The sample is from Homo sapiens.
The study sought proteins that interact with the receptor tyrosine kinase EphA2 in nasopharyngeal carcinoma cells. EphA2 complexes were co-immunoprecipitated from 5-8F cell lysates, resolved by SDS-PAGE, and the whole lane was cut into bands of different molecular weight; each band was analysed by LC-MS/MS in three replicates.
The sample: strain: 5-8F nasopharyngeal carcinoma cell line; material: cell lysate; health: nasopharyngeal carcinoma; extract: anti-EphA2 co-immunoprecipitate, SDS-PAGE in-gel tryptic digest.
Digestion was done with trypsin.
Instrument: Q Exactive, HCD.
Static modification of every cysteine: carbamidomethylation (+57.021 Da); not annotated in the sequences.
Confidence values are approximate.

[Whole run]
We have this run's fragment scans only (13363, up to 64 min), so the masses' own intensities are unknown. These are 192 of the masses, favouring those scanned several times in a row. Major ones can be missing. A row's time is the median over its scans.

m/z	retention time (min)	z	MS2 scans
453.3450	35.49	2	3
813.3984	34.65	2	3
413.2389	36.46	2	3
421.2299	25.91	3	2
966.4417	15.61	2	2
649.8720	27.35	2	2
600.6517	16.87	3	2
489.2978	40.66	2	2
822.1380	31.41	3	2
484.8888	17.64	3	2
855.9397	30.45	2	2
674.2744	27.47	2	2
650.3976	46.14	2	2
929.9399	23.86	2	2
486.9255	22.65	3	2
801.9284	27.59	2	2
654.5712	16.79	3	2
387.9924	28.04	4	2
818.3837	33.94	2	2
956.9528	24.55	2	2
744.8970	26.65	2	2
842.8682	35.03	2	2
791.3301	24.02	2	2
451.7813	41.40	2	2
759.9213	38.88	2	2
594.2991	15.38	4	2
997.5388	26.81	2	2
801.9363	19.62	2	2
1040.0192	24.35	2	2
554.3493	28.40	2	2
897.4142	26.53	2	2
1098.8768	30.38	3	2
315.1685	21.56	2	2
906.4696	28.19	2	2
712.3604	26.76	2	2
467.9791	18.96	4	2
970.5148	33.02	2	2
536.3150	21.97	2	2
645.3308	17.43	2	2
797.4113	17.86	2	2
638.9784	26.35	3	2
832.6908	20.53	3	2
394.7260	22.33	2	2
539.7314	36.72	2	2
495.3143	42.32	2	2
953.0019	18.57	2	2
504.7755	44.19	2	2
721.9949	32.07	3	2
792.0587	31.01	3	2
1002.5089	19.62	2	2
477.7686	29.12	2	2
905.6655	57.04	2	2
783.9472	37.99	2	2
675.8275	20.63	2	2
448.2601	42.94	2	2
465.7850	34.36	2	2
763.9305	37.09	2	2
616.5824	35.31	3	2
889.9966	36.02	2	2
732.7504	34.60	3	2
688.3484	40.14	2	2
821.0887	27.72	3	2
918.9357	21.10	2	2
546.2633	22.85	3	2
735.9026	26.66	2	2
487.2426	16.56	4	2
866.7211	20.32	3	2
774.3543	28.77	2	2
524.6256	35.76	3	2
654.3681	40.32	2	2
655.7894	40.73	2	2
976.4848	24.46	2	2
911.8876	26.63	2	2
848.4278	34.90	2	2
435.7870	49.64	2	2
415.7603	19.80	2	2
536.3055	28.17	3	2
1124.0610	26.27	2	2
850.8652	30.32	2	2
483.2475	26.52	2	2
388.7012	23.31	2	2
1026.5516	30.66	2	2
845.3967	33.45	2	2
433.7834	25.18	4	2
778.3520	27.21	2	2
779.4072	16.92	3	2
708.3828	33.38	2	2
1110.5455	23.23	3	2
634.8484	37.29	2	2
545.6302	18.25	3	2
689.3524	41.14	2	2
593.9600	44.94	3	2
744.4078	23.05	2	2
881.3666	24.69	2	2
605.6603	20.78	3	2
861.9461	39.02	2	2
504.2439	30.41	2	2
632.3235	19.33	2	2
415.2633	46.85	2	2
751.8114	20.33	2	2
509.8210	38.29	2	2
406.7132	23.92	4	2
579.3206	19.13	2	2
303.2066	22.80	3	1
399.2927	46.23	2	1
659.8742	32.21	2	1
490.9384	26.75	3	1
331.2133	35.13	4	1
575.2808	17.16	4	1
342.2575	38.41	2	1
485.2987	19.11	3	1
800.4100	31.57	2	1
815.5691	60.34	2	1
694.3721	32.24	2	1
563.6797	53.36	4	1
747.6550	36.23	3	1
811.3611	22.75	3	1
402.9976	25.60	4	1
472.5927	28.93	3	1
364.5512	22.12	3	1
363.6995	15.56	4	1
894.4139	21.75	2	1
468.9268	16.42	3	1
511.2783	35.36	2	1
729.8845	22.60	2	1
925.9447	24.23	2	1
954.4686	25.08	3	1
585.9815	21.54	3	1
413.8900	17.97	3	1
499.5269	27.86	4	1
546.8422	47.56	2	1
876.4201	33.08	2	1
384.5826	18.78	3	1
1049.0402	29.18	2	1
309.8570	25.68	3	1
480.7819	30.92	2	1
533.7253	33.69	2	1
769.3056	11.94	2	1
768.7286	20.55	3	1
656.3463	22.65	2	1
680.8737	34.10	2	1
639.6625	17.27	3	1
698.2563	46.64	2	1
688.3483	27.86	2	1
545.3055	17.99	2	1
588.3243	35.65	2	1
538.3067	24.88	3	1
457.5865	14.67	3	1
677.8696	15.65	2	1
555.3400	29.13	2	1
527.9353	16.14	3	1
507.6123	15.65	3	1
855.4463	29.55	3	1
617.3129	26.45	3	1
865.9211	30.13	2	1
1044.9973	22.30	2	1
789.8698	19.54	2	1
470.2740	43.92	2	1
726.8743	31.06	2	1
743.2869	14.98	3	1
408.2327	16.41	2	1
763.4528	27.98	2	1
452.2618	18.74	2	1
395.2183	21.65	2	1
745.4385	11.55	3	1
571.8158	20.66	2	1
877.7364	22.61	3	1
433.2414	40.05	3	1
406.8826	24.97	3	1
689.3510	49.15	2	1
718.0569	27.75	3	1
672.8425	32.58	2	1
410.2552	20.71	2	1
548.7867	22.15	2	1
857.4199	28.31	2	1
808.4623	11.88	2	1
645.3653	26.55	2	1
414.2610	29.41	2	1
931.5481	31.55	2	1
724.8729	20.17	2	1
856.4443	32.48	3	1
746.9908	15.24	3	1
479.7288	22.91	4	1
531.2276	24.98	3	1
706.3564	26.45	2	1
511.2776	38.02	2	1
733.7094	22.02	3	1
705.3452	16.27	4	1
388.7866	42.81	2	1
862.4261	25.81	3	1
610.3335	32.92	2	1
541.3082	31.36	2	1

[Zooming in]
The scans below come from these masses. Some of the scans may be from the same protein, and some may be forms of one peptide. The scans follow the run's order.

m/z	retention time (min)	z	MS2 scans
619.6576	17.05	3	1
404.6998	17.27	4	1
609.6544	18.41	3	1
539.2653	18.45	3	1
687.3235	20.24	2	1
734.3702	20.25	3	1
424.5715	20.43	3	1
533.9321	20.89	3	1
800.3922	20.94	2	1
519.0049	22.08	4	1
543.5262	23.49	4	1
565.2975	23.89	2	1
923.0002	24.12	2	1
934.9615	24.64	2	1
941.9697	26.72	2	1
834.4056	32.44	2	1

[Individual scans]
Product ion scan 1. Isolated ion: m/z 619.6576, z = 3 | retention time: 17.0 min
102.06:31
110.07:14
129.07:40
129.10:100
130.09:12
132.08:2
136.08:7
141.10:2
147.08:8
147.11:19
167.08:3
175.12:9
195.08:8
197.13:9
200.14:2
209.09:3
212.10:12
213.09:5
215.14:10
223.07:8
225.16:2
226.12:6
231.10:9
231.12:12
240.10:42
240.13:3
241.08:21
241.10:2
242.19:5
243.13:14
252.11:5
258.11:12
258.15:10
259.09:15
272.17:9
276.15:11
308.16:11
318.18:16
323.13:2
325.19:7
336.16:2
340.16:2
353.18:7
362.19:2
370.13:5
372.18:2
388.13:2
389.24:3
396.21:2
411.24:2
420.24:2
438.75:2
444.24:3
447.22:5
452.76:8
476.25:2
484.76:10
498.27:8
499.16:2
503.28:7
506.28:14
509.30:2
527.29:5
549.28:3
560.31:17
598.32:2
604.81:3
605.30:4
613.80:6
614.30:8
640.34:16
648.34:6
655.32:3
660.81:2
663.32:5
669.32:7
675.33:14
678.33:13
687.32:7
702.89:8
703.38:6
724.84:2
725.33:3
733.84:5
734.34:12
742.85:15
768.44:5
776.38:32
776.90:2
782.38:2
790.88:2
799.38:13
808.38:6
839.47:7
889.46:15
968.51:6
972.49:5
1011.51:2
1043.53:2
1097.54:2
Interpretation: LKNKHEAM[+15.9949]ITDLEE[+14.0157]R
Conf.: probable
Protein: Myosin-9 (MYH9, P35579)
What each peak is: 776.38 = y6, 102.06 = immonium E, 560.31 = y4, 318.18 = y2, 889.46 = y7, 675.33 = y5, 110.07 = immonium H, 799.38 = y13-H2O(2+), 484.76 = b8(2+), 175.12 = y1, 687.32 = y11(2+), 447.22 = y3, 242.19 = b2, 655.32 = y11-CH4SO(2+), 225.16 = b2-NH3, 411.24 = b7(2+)

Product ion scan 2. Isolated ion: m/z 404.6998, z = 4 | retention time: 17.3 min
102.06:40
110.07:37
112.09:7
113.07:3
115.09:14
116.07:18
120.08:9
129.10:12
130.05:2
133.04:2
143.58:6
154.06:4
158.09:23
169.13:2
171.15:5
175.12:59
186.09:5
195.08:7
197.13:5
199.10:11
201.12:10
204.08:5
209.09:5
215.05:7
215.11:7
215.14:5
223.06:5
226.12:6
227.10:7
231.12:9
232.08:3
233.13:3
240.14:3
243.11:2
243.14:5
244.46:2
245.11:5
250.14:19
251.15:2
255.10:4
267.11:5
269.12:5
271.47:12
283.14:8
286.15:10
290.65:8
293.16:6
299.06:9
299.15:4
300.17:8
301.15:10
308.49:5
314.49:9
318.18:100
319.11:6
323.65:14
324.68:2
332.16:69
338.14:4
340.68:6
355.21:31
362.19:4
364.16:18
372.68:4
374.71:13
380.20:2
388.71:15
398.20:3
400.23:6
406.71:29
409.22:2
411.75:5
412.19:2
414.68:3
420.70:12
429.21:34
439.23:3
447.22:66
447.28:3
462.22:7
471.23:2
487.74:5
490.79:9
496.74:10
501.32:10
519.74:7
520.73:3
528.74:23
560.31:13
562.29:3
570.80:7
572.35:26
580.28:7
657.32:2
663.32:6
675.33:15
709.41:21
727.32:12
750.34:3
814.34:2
Relative to scan 1, the neutral mass is about 241.18 Da lighter. Recurring here: scan 1's y1, y2, y3, y4 and y5. Shifted by that mass, divided by the ion's charge: scan 1's b7(2+) to 290.65 (b5(2+) here), b8(2+) to 364.16 (b6(2+) here).
Interpretation: NKHEAM[+15.9949]ITDLEE[+14.0157]R
Conf.: probable
Protein: Myosin-9 (MYH9, P35579)
What each peak is: 318.18 = y2, 332.16 = int(AM[+15.9949]I), 447.22 = y3, 175.12 = y1, 102.06 = immonium E, 110.07 = immonium H, 429.21 = y3-H2O, 158.09 = y1-NH3, 528.74 = b9(2+), 364.16 = b6(2+), 675.33 = y5, 560.31 = y4, 727.32 = b6, 420.70 = b7(2+), 301.15 = y2-NH3, 314.49 = b8(3+), 290.65 = b5(2+), 300.17 = y2-H2O, 519.74 = b9-H2O(2+), 462.22 = b8-H2O(2+), 215.11 = y3-H2O(2+), 580.28 = b5, 112.09 = immonium R-NH3, 226.12 = b2-NH3, 663.32 = b6-CH4SO, 243.14 = b2, 267.11 = int(HE), 197.13 = int(IT-H2O), 215.14 = int(IT), 362.19 = b3-H2O, 338.14 = int(HEA), 113.07 = b2-H2O(2+), 657.32 = y5-H2O, 380.20 = b3, 412.19 = b7-NH3(2+), 243.11 = b6(3+), 471.23 = b8(2+)

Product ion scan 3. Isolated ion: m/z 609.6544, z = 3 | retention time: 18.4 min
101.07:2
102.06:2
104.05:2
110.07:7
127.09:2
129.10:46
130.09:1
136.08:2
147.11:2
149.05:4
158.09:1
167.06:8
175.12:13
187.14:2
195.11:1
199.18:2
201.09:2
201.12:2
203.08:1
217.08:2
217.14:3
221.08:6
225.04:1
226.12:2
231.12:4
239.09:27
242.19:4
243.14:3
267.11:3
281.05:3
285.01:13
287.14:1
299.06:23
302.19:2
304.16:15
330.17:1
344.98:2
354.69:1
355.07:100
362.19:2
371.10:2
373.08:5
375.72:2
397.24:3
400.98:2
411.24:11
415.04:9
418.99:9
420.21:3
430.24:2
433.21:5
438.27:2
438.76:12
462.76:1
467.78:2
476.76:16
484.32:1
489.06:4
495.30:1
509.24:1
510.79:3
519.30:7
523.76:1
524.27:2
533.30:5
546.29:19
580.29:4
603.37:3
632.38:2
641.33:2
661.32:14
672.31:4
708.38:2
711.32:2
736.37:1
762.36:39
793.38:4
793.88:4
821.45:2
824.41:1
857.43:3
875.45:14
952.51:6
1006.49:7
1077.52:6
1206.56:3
Against scan 1, the neutral mass is about 30.01 Da lighter. Shared peaks include scan 1's b2, b7(2+) and y1. Moved by the same mass, divided by the ion's charge: scan 1's y11(2+) to 672.31.
Interpretation: LKNKHEAMITDLEER
Conf.: confident
Protein: Myosin-9 (MYH9, P35579)
What each peak is: 762.36 = y6, 546.29 = y4, 476.76 = b8(2+), 304.16 = y2, 875.45 = y7, 661.32 = y5, 175.12 = y1, 411.24 = b7(2+), 1006.49 = y8, 110.07 = immonium H, 1077.52 = y9, 952.51 = b8, 533.30 = b9(2+), 433.21 = y3, 242.19 = b2, 793.88 = y13(2+) isotope, 672.31 = y11(2+), 793.38 = y13(2+), 857.43 = y14(2+), 1206.56 = y10, 603.37 = b5-H2O, 821.45 = b7, 104.05 = immonium M, 302.19 = b5-H2O(2+), 375.72 = b6(2+), 641.33 = b11(2+), 102.06 = immonium E, 287.14 = y2-NH3, 158.09 = y1-NH3, 330.17 = int(ITD), 484.32 = b4, 509.24 = int(NKHE), 736.37 = y12(2+)

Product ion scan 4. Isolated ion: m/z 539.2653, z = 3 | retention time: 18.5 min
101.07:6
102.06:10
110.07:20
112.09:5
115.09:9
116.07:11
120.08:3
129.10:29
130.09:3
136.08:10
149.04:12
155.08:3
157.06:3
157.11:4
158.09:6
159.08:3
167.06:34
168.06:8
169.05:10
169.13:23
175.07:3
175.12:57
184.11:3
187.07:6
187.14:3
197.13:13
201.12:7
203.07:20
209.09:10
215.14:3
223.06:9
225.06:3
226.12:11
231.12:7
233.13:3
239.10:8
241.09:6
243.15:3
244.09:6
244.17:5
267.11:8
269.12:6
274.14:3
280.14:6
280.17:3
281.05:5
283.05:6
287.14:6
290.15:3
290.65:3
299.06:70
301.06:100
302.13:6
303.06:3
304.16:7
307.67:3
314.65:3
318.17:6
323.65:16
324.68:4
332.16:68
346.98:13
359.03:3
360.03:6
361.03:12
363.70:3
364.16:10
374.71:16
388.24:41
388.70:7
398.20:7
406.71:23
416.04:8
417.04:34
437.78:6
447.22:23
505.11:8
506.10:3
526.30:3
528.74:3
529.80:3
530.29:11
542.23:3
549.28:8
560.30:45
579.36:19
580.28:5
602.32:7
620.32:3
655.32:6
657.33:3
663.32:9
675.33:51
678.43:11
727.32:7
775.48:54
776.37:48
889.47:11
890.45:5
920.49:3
Same neutral mass as scan 2, at another charge. A modification may sit on another residue here, which would move the fragments between the two sites. Shared peaks include that scan's b5(2+), b6, b6(2+), b9(2+), y1, y3, y4 and y5.
Interpretation: NKHEAM[+15.9949]ITDLE[+14.0157]ER
Conf.: probable
Protein: Myosin-9 (MYH9, P35579)
What each peak is: 332.16 = int(AM[+15.9949]I), 175.12 = y1, 675.33 = y5, 776.37 = y6, 560.30 = y4, 447.22 = y3, 110.07 = immonium H, 889.47 = y7, 226.12 = b2-NH3, 102.06 = immonium E, 364.16 = b6(2+), 663.32 = b6-CH4SO, 304.16 = y2, 727.32 = b6, 158.09 = y1-NH3, 287.14 = y2-NH3, 112.09 = immonium R-NH3, 580.28 = b5, 157.11 = y1-H2O, 290.65 = b5(2+), 657.33 = y5-H2O, 243.15 = b2, 528.74 = b9(2+)

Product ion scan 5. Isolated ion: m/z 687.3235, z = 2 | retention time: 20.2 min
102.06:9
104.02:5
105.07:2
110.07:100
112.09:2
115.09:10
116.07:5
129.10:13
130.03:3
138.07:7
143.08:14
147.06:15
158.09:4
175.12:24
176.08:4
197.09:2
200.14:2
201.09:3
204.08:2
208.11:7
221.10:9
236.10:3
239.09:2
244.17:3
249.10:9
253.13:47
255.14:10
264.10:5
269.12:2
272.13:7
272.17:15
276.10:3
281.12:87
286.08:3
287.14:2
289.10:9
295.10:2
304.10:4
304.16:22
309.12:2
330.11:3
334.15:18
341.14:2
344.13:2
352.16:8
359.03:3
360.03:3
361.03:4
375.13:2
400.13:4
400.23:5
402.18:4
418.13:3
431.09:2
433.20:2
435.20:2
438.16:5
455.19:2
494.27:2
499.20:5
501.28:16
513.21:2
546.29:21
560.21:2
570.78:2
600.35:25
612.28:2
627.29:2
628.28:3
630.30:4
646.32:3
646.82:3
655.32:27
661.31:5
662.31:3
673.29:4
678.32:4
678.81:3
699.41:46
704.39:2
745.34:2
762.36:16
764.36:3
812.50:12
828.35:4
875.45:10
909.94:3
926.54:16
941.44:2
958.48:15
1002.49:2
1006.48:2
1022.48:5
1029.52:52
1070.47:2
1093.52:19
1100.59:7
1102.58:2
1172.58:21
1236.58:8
Relative to scan 3, the neutral mass is about 453.31 Da lighter. The peaks in common include that scan's y1, y2, y3, y4, y5, y6 and y7. Moved by the same mass: scan 3's b8 to 499.20 (b4 here).
Interpretation: HE[+14.0157]AM[+15.9949]ITDLEER
Conf.: probable
Protein: Myosin-9 (MYH9, P35579)
What each peak is: 110.07 = immonium H, 281.12 = b2, 1029.52 = y9-CH4SO, 253.13 = a2, 655.32 = prec-CH4SO(2+), 175.12 = y1, 304.16 = y2, 1172.58 = y10-CH4SO, 546.29 = y4, 1093.52 = y9, 334.15 = b3-H2O, 762.36 = y6, 958.48 = y8-CH4SO, 875.45 = y7, 102.06 = immonium E, 1236.58 = y10, 352.16 = b3, 1022.48 = y8, 499.20 = b4, 661.31 = y5, 678.32 = prec-H2O(2+), 828.35 = b7, 158.09 = y1-NH3, 678.81 = prec-NH3(2+), 764.36 = b7-CH4SO, 287.14 = y2-NH3, 433.20 = y3, 1070.47 = b9, 435.20 = b4-CH4SO, 1006.48 = b9-CH4SO, 112.09 = immonium R-NH3, 612.28 = b5, 941.44 = b8, 745.34 = y6-NH3

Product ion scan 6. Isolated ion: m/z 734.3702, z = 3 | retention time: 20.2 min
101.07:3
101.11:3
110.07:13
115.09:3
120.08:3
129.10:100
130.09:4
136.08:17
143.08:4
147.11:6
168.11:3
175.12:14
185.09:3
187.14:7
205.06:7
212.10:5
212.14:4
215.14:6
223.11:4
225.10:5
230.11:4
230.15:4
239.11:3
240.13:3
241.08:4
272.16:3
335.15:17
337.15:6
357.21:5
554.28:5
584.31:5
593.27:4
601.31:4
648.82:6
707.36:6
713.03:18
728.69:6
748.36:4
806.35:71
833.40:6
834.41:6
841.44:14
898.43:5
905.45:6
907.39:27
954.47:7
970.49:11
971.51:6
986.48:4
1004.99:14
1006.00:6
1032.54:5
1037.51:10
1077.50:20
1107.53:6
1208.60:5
Interpretation: KTLEEEAKTHEAQIQE[+14.0157]M[+15.9949]R
Conf.: possible
Protein: Myosin-9 (MYH9, P35579), if the peptide is right
What each peak is: 713.03 = prec-CH4SO(3+), 175.12 = y1, 1004.99 = b17-H2O(2+), 110.07 = immonium H, 970.49 = y8-CH4SO, 954.47 = y16-CH4SO(2+), 834.41 = y6, 648.82 = b11(2+), 728.69 = prec-NH3(3+), 905.45 = y7, 1208.60 = y10-CH4SO, 584.31 = b10(2+), 986.48 = y16(2+), 593.27 = y4, 230.15 = b2, 748.36 = b13(2+), 212.14 = b2-H2O, 101.11 = a1, 101.07 = immonium Q

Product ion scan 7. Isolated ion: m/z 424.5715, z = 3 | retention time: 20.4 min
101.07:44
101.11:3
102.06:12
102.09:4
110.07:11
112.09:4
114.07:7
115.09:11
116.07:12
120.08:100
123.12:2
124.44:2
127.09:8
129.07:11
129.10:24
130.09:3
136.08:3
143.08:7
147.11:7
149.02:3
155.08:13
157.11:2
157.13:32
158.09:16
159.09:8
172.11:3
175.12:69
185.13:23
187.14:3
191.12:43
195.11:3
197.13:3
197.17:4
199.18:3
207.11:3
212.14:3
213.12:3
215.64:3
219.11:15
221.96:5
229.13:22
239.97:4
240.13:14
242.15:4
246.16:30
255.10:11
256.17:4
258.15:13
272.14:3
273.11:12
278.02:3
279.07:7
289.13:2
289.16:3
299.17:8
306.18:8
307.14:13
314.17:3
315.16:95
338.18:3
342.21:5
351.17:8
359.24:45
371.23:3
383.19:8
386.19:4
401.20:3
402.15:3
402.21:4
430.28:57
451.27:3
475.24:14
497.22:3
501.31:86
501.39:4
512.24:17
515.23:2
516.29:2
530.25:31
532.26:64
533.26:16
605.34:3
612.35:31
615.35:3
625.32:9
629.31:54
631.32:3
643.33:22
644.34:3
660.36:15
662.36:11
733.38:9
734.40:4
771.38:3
Interpretation: KEE[+14.0157]ELQAALAR
Conf.: probable
Protein: Myosin-9 (MYH9, P35579) (or a close relative)
What each peak is: 501.31 = y5, 175.12 = y1, 430.28 = y4, 359.24 = y3, 101.07 = immonium Q, 612.35 = y6-NH3, 530.25 = b4, 246.16 = y2, 229.13 = y2-NH3, 643.33 = b5, 512.24 = b4-H2O, 158.09 = y1-NH3, 240.13 = b2-H2O, 258.15 = b2, 102.06 = immonium E, 625.32 = b5-H2O, 383.19 = b3-H2O, 342.21 = y3-NH3, 256.17 = int(AAL), 386.19 = int(E[+14.0157]EL), 112.09 = immonium R-NH3, 402.15 = int(EE[+14.0157]E), 401.20 = b3, 771.38 = b6, 215.64 = y4(2+), 101.11 = a1, 157.11 = y1-H2O

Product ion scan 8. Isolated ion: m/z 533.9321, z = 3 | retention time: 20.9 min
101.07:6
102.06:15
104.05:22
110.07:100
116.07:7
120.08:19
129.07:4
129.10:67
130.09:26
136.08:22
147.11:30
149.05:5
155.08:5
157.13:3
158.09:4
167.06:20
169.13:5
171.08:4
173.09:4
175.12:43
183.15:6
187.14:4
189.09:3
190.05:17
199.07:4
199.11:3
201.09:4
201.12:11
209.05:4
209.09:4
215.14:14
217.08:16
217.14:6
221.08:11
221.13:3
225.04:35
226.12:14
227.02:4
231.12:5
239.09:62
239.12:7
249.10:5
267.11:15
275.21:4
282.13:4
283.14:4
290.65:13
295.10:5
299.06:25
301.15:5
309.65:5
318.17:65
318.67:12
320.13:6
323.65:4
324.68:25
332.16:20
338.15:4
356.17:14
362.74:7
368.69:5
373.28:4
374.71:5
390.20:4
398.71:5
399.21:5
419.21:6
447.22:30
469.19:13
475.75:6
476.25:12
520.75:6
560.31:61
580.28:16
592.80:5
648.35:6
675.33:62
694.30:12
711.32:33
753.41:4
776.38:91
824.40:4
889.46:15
Relative to scan 2, the neutral mass is about 16.00 Da lighter. Recurring here: that scan's b5, b5(2+), y1, y2, y3, y4 and y5. Shifted by that mass, divided by the ion's charge: that scan's b6 to 711.32, b6(2+) to 356.17, b9(2+) to 520.75.
Interpretation: NKHEAMITDLEE[+14.0157]R
Conf.: probable
Protein: Myosin-9 (MYH9, P35579)
What each peak is: 110.07 = immonium H, 776.38 = y6, 318.17 = y2, 675.33 = y5, 560.31 = y4, 175.12 = y1, 711.32 = b6, 447.22 = y3, 104.05 = immonium M, 217.08 = int(TD), 580.28 = b5, 267.11 = int(HE), 102.06 = immonium E, 889.46 = y7, 356.17 = b6(2+), 226.12 = b2-NH3, 215.14 = int(IT), 469.19 = int(HEAM), 290.65 = b5(2+), 694.30 = b6-NH3, 239.12 = int(HE-CO), 520.75 = b9(2+), 320.13 = int(HEA-H2O), 301.15 = y2-NH3, 249.10 = int(HE-H2O), 187.14 = int(IT-CO), 824.40 = b7, 158.09 = y1-NH3, 201.09 = int(EA), 282.13 = b5-NH3(2+), 338.15 = int(HEA), 173.09 = int(EA-CO), 199.07 = int(TD-H2O), 189.09 = int(TD-CO)

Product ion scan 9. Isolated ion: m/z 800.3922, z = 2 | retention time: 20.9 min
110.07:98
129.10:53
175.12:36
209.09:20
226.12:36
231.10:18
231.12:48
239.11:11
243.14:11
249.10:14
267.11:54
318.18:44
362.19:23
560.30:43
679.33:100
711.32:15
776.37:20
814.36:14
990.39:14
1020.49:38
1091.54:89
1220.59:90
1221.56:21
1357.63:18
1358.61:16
Same neutral mass as scan 8, in a different charge state and at about the same time. Shared peaks include scan 8's b6, y1, y2, y4 and y6.
Interpretation: NKHEAMITDLEE[+14.0157]R
Conf.: likely
Lower-ranked matches: NKHEAMITDLE[+14.0157]ER (unlikely)
Too few site-determining ions to place the modification firmly.
Protein: Myosin-9 (MYH9, P35579)
What each peak is (best match): 679.33 = y11(2+), 110.07 = immonium H, 1220.59 = y10, 1091.54 = y9, 267.11 = int(HE), 318.18 = y2, 560.30 = y4, 1020.49 = y8, 226.12 = b2-NH3, 175.12 = y1, 362.19 = b3-H2O, 776.37 = y6, 1357.63 = y11, 711.32 = b6, 249.10 = int(HE-H2O), 243.14 = b2, 239.11 = int(HE-CO)

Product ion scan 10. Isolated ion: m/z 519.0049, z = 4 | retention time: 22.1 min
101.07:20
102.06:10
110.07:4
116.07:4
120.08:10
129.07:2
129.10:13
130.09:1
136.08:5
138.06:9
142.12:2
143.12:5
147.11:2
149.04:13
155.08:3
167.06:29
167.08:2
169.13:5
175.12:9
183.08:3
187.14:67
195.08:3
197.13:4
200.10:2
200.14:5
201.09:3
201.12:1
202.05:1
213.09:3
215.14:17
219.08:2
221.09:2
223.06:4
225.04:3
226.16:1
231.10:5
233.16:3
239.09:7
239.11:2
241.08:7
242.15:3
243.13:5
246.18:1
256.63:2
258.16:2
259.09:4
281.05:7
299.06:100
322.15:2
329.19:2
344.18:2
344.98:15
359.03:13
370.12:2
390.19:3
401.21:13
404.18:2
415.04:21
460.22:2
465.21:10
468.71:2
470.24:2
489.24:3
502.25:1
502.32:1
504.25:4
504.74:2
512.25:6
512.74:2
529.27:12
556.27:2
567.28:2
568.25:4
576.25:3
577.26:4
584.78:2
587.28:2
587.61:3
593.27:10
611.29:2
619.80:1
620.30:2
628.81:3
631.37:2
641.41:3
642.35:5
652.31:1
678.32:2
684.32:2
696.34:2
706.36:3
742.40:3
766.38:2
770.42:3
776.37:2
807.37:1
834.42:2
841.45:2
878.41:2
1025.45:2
Interpretation: TLEEEAKTHEAQIQE[+14.0157]M[+15.9949]R
Conf.: likely
Protein: Myosin-9 (MYH9, P35579), if the peptide is right
What each peak is: 187.14 = a2, 101.07 = immonium Q, 215.14 = b2, 401.21 = y3-CH4SO, 529.27 = y4-CH4SO, 102.06 = immonium E, 465.21 = y3, 593.27 = y4, 175.12 = y1, 110.07 = immonium H, 197.13 = b2-H2O, 706.36 = y5, 770.42 = y6-CH4SO, 390.19 = b10(3+), 576.25 = y4-NH3, 322.15 = y2, 344.18 = b3, 258.16 = y2-CH4SO, 684.32 = b12(2+), 584.78 = b10(2+), 611.29 = b11-H2O(2+), 834.42 = y6, 620.30 = b11(2+)

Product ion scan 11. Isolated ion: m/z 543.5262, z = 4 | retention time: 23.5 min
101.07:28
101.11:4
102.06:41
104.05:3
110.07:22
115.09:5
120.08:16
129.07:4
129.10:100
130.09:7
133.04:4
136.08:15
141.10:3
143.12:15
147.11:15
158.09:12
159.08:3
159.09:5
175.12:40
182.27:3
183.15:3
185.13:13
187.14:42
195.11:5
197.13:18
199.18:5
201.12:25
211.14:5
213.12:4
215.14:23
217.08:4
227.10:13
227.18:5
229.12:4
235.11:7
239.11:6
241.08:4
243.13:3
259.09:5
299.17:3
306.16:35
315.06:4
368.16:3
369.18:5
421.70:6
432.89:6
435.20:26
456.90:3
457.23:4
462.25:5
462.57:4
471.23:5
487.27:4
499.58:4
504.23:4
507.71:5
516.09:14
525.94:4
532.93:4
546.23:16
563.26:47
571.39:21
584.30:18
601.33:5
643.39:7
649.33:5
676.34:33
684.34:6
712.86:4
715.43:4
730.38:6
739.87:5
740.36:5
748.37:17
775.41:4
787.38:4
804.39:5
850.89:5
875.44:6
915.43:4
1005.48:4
Interpretation: KTLEEEAKTHEAQIQEMR
Conf.: probable
Protein: Myosin-9 (MYH9, P35579)
What each peak is: 563.26 = y4, 102.06 = immonium E, 175.12 = y1, 306.16 = y2, 676.34 = y5, 101.07 = immonium Q, 435.20 = y3, 110.07 = immonium H, 584.30 = b10(2+), 748.37 = b13(2+), 546.23 = y4-NH3, 158.09 = y1-NH3, 875.44 = y7, 684.34 = b12(2+), 432.89 = b11(3+), 804.39 = y6, 739.87 = b13-NH3(2+), 787.38 = y6-NH3, 213.12 = b2-NH3, 712.86 = y12-NH3(2+), 101.11 = a1, 104.05 = immonium M, 368.16 = int(THE)

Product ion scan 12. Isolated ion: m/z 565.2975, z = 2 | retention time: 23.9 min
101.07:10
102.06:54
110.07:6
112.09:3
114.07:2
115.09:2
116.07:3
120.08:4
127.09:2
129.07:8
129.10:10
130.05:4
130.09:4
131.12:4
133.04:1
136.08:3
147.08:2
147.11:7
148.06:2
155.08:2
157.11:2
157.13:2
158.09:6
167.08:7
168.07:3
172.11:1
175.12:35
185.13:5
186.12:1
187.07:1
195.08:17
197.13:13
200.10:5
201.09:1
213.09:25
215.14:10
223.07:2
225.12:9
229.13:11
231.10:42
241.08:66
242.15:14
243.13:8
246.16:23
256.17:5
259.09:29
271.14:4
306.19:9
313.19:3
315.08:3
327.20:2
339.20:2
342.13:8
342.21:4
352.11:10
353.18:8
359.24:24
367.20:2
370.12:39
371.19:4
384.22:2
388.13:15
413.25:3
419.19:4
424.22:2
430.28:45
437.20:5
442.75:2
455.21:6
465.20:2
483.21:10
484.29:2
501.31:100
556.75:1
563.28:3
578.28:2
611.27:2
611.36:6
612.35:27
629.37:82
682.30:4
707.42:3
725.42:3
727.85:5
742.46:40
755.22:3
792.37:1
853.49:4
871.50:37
Compared with scan 7, the neutral mass is about 142.11 Da lighter. The peaks in common include that scan's y1, y2, y3, y4 and y5. Shifted by that mass: scan 7's b3 to 259.09 (b2 here), b4 to 388.13 (b3 here).
Interpretation: EEELQAALAR
Conf.: confident
Protein: Myosin-9 (MYH9, P35579) (or a close relative)
What each peak is: 501.31 = y5, 629.37 = y6, 241.08 = b2-H2O, 102.06 = a1, 430.28 = y4, 231.10 = a2, 742.46 = y7, 370.12 = b3-H2O, 871.50 = y8, 175.12 = y1, 259.09 = b2, 612.35 = y6-NH3, 359.24 = y3, 246.16 = y2, 388.13 = b3, 242.15 = int(LQ), 229.13 = y2-NH3, 215.14 = int(EL-CO), 101.07 = immonium Q, 483.21 = b4-H2O, 225.12 = int(EL-H2O), 243.13 = int(EL), 353.18 = int(ELQ-H2O), 158.09 = y1-NH3, 256.17 = int(AAL), 200.10 = int(QA), 185.13 = int(AL), 682.30 = b6-H2O, 853.49 = y8-H2O, 271.14 = int(QAA), 342.21 = y3-NH3, 371.19 = int(ELQ), 112.09 = immonium R-NH3, 725.42 = y7-NH3, 313.19 = int(LQA), 413.25 = y4-NH3, 157.13 = int(AL-CO), 157.11 = y1-H2O, 327.20 = int(AALA), 611.27 = b5-H2O, 484.29 = y5-NH3, 384.22 = int(LQAA), 172.11 = int(QA-CO)

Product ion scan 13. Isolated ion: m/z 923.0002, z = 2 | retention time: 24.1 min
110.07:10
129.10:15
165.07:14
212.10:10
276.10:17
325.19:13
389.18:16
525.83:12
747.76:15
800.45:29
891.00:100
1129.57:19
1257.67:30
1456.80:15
Interpretation: M[+15.9949]QLAKKEEELQAALAR
Conf.: probable
Protein: Myosin-9 (MYH9, P35579) (or a close relative)
What each peak is: 891.00 = prec-CH4SO(2+), 1257.67 = y11, 1129.57 = y10, 276.10 = b2, 389.18 = b3, 1456.80 = y13, 325.19 = b3-CH4SO

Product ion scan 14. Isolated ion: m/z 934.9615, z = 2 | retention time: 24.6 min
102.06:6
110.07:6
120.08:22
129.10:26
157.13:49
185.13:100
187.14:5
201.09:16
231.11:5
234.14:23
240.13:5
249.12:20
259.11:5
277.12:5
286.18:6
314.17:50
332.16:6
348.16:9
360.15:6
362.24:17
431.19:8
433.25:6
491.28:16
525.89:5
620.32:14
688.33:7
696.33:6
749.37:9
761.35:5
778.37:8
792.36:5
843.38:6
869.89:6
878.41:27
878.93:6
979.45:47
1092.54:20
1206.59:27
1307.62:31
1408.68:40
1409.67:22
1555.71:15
Interpretation: IAEFTTNLTEEEEKSK
Conf.: confident
Protein: Myosin-9 (MYH9, P35579)
What each peak is: 185.13 = b2, 314.17 = b3, 157.13 = a2, 979.45 = y8, 1408.68 = y12, 1307.62 = y11, 1206.59 = y10, 878.41 = y7, 129.10 = y1-H2O, 234.14 = y2, 120.08 = immonium F, 249.12 = int(FT), 1092.54 = y9, 362.24 = y3, 491.28 = y4, 201.09 = int(AE), 620.32 = y5, 749.37 = y6, 348.16 = int(AEF), 778.37 = y13(2+), 102.06 = immonium E, 696.33 = y12-NH3(2+), 286.18 = a3, 231.11 = int(FT-H2O), 277.12 = int(EF)

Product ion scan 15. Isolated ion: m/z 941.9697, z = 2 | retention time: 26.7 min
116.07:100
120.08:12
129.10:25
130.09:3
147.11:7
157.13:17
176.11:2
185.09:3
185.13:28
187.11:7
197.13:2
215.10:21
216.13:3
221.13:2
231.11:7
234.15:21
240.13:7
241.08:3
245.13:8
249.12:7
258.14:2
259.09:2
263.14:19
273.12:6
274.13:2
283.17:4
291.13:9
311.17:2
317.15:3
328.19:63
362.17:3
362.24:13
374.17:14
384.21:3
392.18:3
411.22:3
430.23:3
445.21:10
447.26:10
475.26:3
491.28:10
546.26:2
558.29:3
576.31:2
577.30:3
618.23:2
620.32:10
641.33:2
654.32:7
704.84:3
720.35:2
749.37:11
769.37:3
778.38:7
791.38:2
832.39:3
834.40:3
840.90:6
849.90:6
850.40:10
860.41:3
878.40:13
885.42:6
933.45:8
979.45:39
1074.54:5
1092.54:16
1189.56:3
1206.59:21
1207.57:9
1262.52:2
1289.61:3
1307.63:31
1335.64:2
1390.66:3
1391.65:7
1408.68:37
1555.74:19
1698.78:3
Compared with scan 14, this peptide measures about 14.02 Da heavier. The peaks in common include scan 14's y6, y7, y8, y9, y10, y11, y12 and y13(2+). Moved by the same mass: that scan's b3 to 328.19.
Interpretation: IAE[+14.0157]FTTNLTEEEEKSK
Conf.: probable
Protein: Myosin-9 (MYH9, P35579)
What each peak is: 328.19 = b3, 979.45 = y8, 1408.68 = y12, 1307.63 = y11, 185.13 = b2, 129.10 = y1-H2O, 215.10 = int(AE[+14.0157]), 234.15 = y2, 1206.59 = y10, 1555.74 = y13, 263.14 = int(E[+14.0157]F-CO), 157.13 = a2, 1092.54 = y9, 374.17 = int(E[+14.0157]FT-H2O), 362.24 = y3, 878.40 = y7, 120.08 = immonium F, 749.37 = y6, 850.40 = y14(2+) isotope, 447.26 = a4, 620.32 = y5, 491.28 = y4, 291.13 = int(E[+14.0157]F), 933.45 = prec-NH3(2+), 240.13 = int(EK-H2O), 778.38 = y13(2+), 249.12 = int(FT), 654.32 = y11(2+), 187.11 = int(AE[+14.0157]-CO), 1391.65 = y12-NH3, 147.11 = y1, 231.11 = int(FT-H2O), 840.90 = y14-H2O(2+), 849.90 = y14(2+), 885.42 = y15(2+), 273.12 = int(E[+14.0157]F-H2O), 1074.54 = y9-H2O, 1189.56 = y10-NH3, 704.84 = y12(2+), 392.18 = int(E[+14.0157]FT), 216.13 = y2-H2O, 317.15 = int(TTN), 769.37 = y13-H2O(2+), 1698.78 = y14, 430.23 = int(TTNL), 1289.61 = y11-H2O, 130.09 = y1-NH3, 362.17 = int(AE[+14.0157]F), 558.29 = b5-H2O, 1390.66 = y12-H2O, 860.41 = y7-H2O, 475.26 = b4, 241.08 = int(EE-H2O), 259.09 = int(EE), 258.14 = int(EK), 576.31 = b5, 791.38 = b7, 221.13 = int(FT-CO)

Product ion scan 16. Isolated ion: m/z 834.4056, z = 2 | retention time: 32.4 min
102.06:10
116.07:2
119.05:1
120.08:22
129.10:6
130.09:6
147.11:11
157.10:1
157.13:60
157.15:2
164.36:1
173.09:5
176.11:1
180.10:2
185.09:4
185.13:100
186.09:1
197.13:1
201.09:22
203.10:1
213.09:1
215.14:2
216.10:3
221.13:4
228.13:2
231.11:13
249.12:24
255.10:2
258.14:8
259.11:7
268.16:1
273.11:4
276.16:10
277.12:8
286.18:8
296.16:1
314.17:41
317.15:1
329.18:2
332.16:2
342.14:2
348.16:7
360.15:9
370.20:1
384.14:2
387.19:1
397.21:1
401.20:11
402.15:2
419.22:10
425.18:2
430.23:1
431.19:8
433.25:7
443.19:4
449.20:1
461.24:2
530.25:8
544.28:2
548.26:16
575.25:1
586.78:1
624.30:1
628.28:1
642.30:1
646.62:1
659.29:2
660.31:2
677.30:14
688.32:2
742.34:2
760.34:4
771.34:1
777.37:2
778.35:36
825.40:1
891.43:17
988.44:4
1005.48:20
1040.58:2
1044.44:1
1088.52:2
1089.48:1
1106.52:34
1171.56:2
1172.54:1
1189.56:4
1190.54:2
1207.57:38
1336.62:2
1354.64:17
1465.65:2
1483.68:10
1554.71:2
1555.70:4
Against scan 15, the neutral mass is about 215.13 Da lighter. The peaks in common include that scan's b2 and y1. Shifted by that mass, divided by the ion's charge: scan 15's y4 to 276.16 (y2 here), y14 to 1483.68 (y12 here), y14(2+) to 742.34 (y12(2+) here).
Interpretation: IAEFTTNLTEEE[+14.0157]EK
Conf.: probable
Protein: Myosin-9 (MYH9, P35579)
What each peak is: 185.13 = b2, 157.13 = a2, 314.17 = b3, 1207.57 = y10, 778.35 = y6, 1106.52 = y9, 249.12 = int(FT), 201.09 = int(AE), 120.08 = immonium F, 1005.48 = y8, 1354.64 = y11, 891.43 = y7, 548.26 = y4, 677.30 = y5, 231.11 = int(FT-H2O), 147.11 = y1, 401.20 = y3-H2O, 419.22 = y3, 102.06 = immonium E, 1483.68 = y12, 276.16 = y2, 286.18 = a3, 277.12 = int(EF), 530.25 = y4-H2O, 258.14 = y2-H2O, 348.16 = int(AEF), 433.25 = a4, 259.11 = int(EF-H2O), 130.09 = y1-NH3, 129.10 = y1-H2O, 173.09 = int(AE-CO), 273.11 = int(EE[+14.0157]), 221.13 = int(FT-CO), 988.44 = y8-NH3, 185.09 = int(TT-H2O), 1555.70 = y13 isotope, 1189.56 = y10-H2O, 216.10 = int(TN), 215.14 = int(LT), 1554.71 = y13, 1465.65 = y12-H2O, 228.13 = int(NL), 1088.52 = y9-H2O, 659.29 = y5-H2O, 742.34 = y12(2+), 402.15 = int(EEE[+14.0157]), 461.24 = b4, 329.18 = int(TNL), 1336.62 = y11-H2O, 544.28 = b5-H2O, 255.10 = int(EE[+14.0157]-H2O), 777.37 = b7, 384.14 = int(EEE[+14.0157]-H2O), 1190.54 = y10-NH3, 825.40 = prec-H2O(2+), 317.15 = int(TTN), 1089.48 = y9-NH3, 449.20 = int(AEFT), 430.23 = int(TTNL), 197.13 = int(LT-H2O), 203.10 = int(TT), 296.16 = b3-H2O

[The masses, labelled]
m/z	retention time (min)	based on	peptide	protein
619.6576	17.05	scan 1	LKNKHEAM[+15.9949]ITDLEE[+14.0157]R	MYH9
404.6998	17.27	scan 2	NKHEAM[+15.9949]ITDLEE[+14.0157]R	MYH9
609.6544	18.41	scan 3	LKNKHEAMITDLEER	MYH9
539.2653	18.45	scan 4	NKHEAM[+15.9949]ITDLE[+14.0157]ER	MYH9
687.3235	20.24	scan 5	HE[+14.0157]AM[+15.9949]ITDLEER	MYH9
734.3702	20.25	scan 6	KTLEEEAKTHEAQIQE[+14.0157]M[+15.9949]R (only a guess)	MYH9, if the peptide is right
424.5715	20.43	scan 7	KEE[+14.0157]ELQAALAR	MYH9 (or a close relative)
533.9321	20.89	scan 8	NKHEAMITDLEE[+14.0157]R	MYH9
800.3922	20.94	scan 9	NKHEAMITDLEE[+14.0157]R (site uncertain)	MYH9
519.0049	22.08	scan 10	TLEEEAKTHEAQIQE[+14.0157]M[+15.9949]R (uncertain)	MYH9, if the peptide is right
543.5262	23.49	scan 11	KTLEEEAKTHEAQIQEMR	MYH9
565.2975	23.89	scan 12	EEELQAALAR	MYH9 (or a close relative)
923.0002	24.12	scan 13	M[+15.9949]QLAKKEEELQAALAR	MYH9 (or a close relative)
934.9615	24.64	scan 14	IAEFTTNLTEEEEKSK	MYH9
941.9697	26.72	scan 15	IAE[+14.0157]FTTNLTEEEEKSK	MYH9
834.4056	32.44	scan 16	IAEFTTNLTEEE[+14.0157]EK	MYH9

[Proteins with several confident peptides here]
- Scans 1, 2, 3, 4, 5, 7, 8, 9, 11, 12, 13, 14, 15 and 16: 9 peptides of Myosin-9 (MYH9, P35579). These scans cover residues 1001-1016, 1021-1035, 1076-1091 and 1174-1191 of its 1960 residues. 3 of the peptides could also come from a close relative. Scans 6 and 10 may belong here too.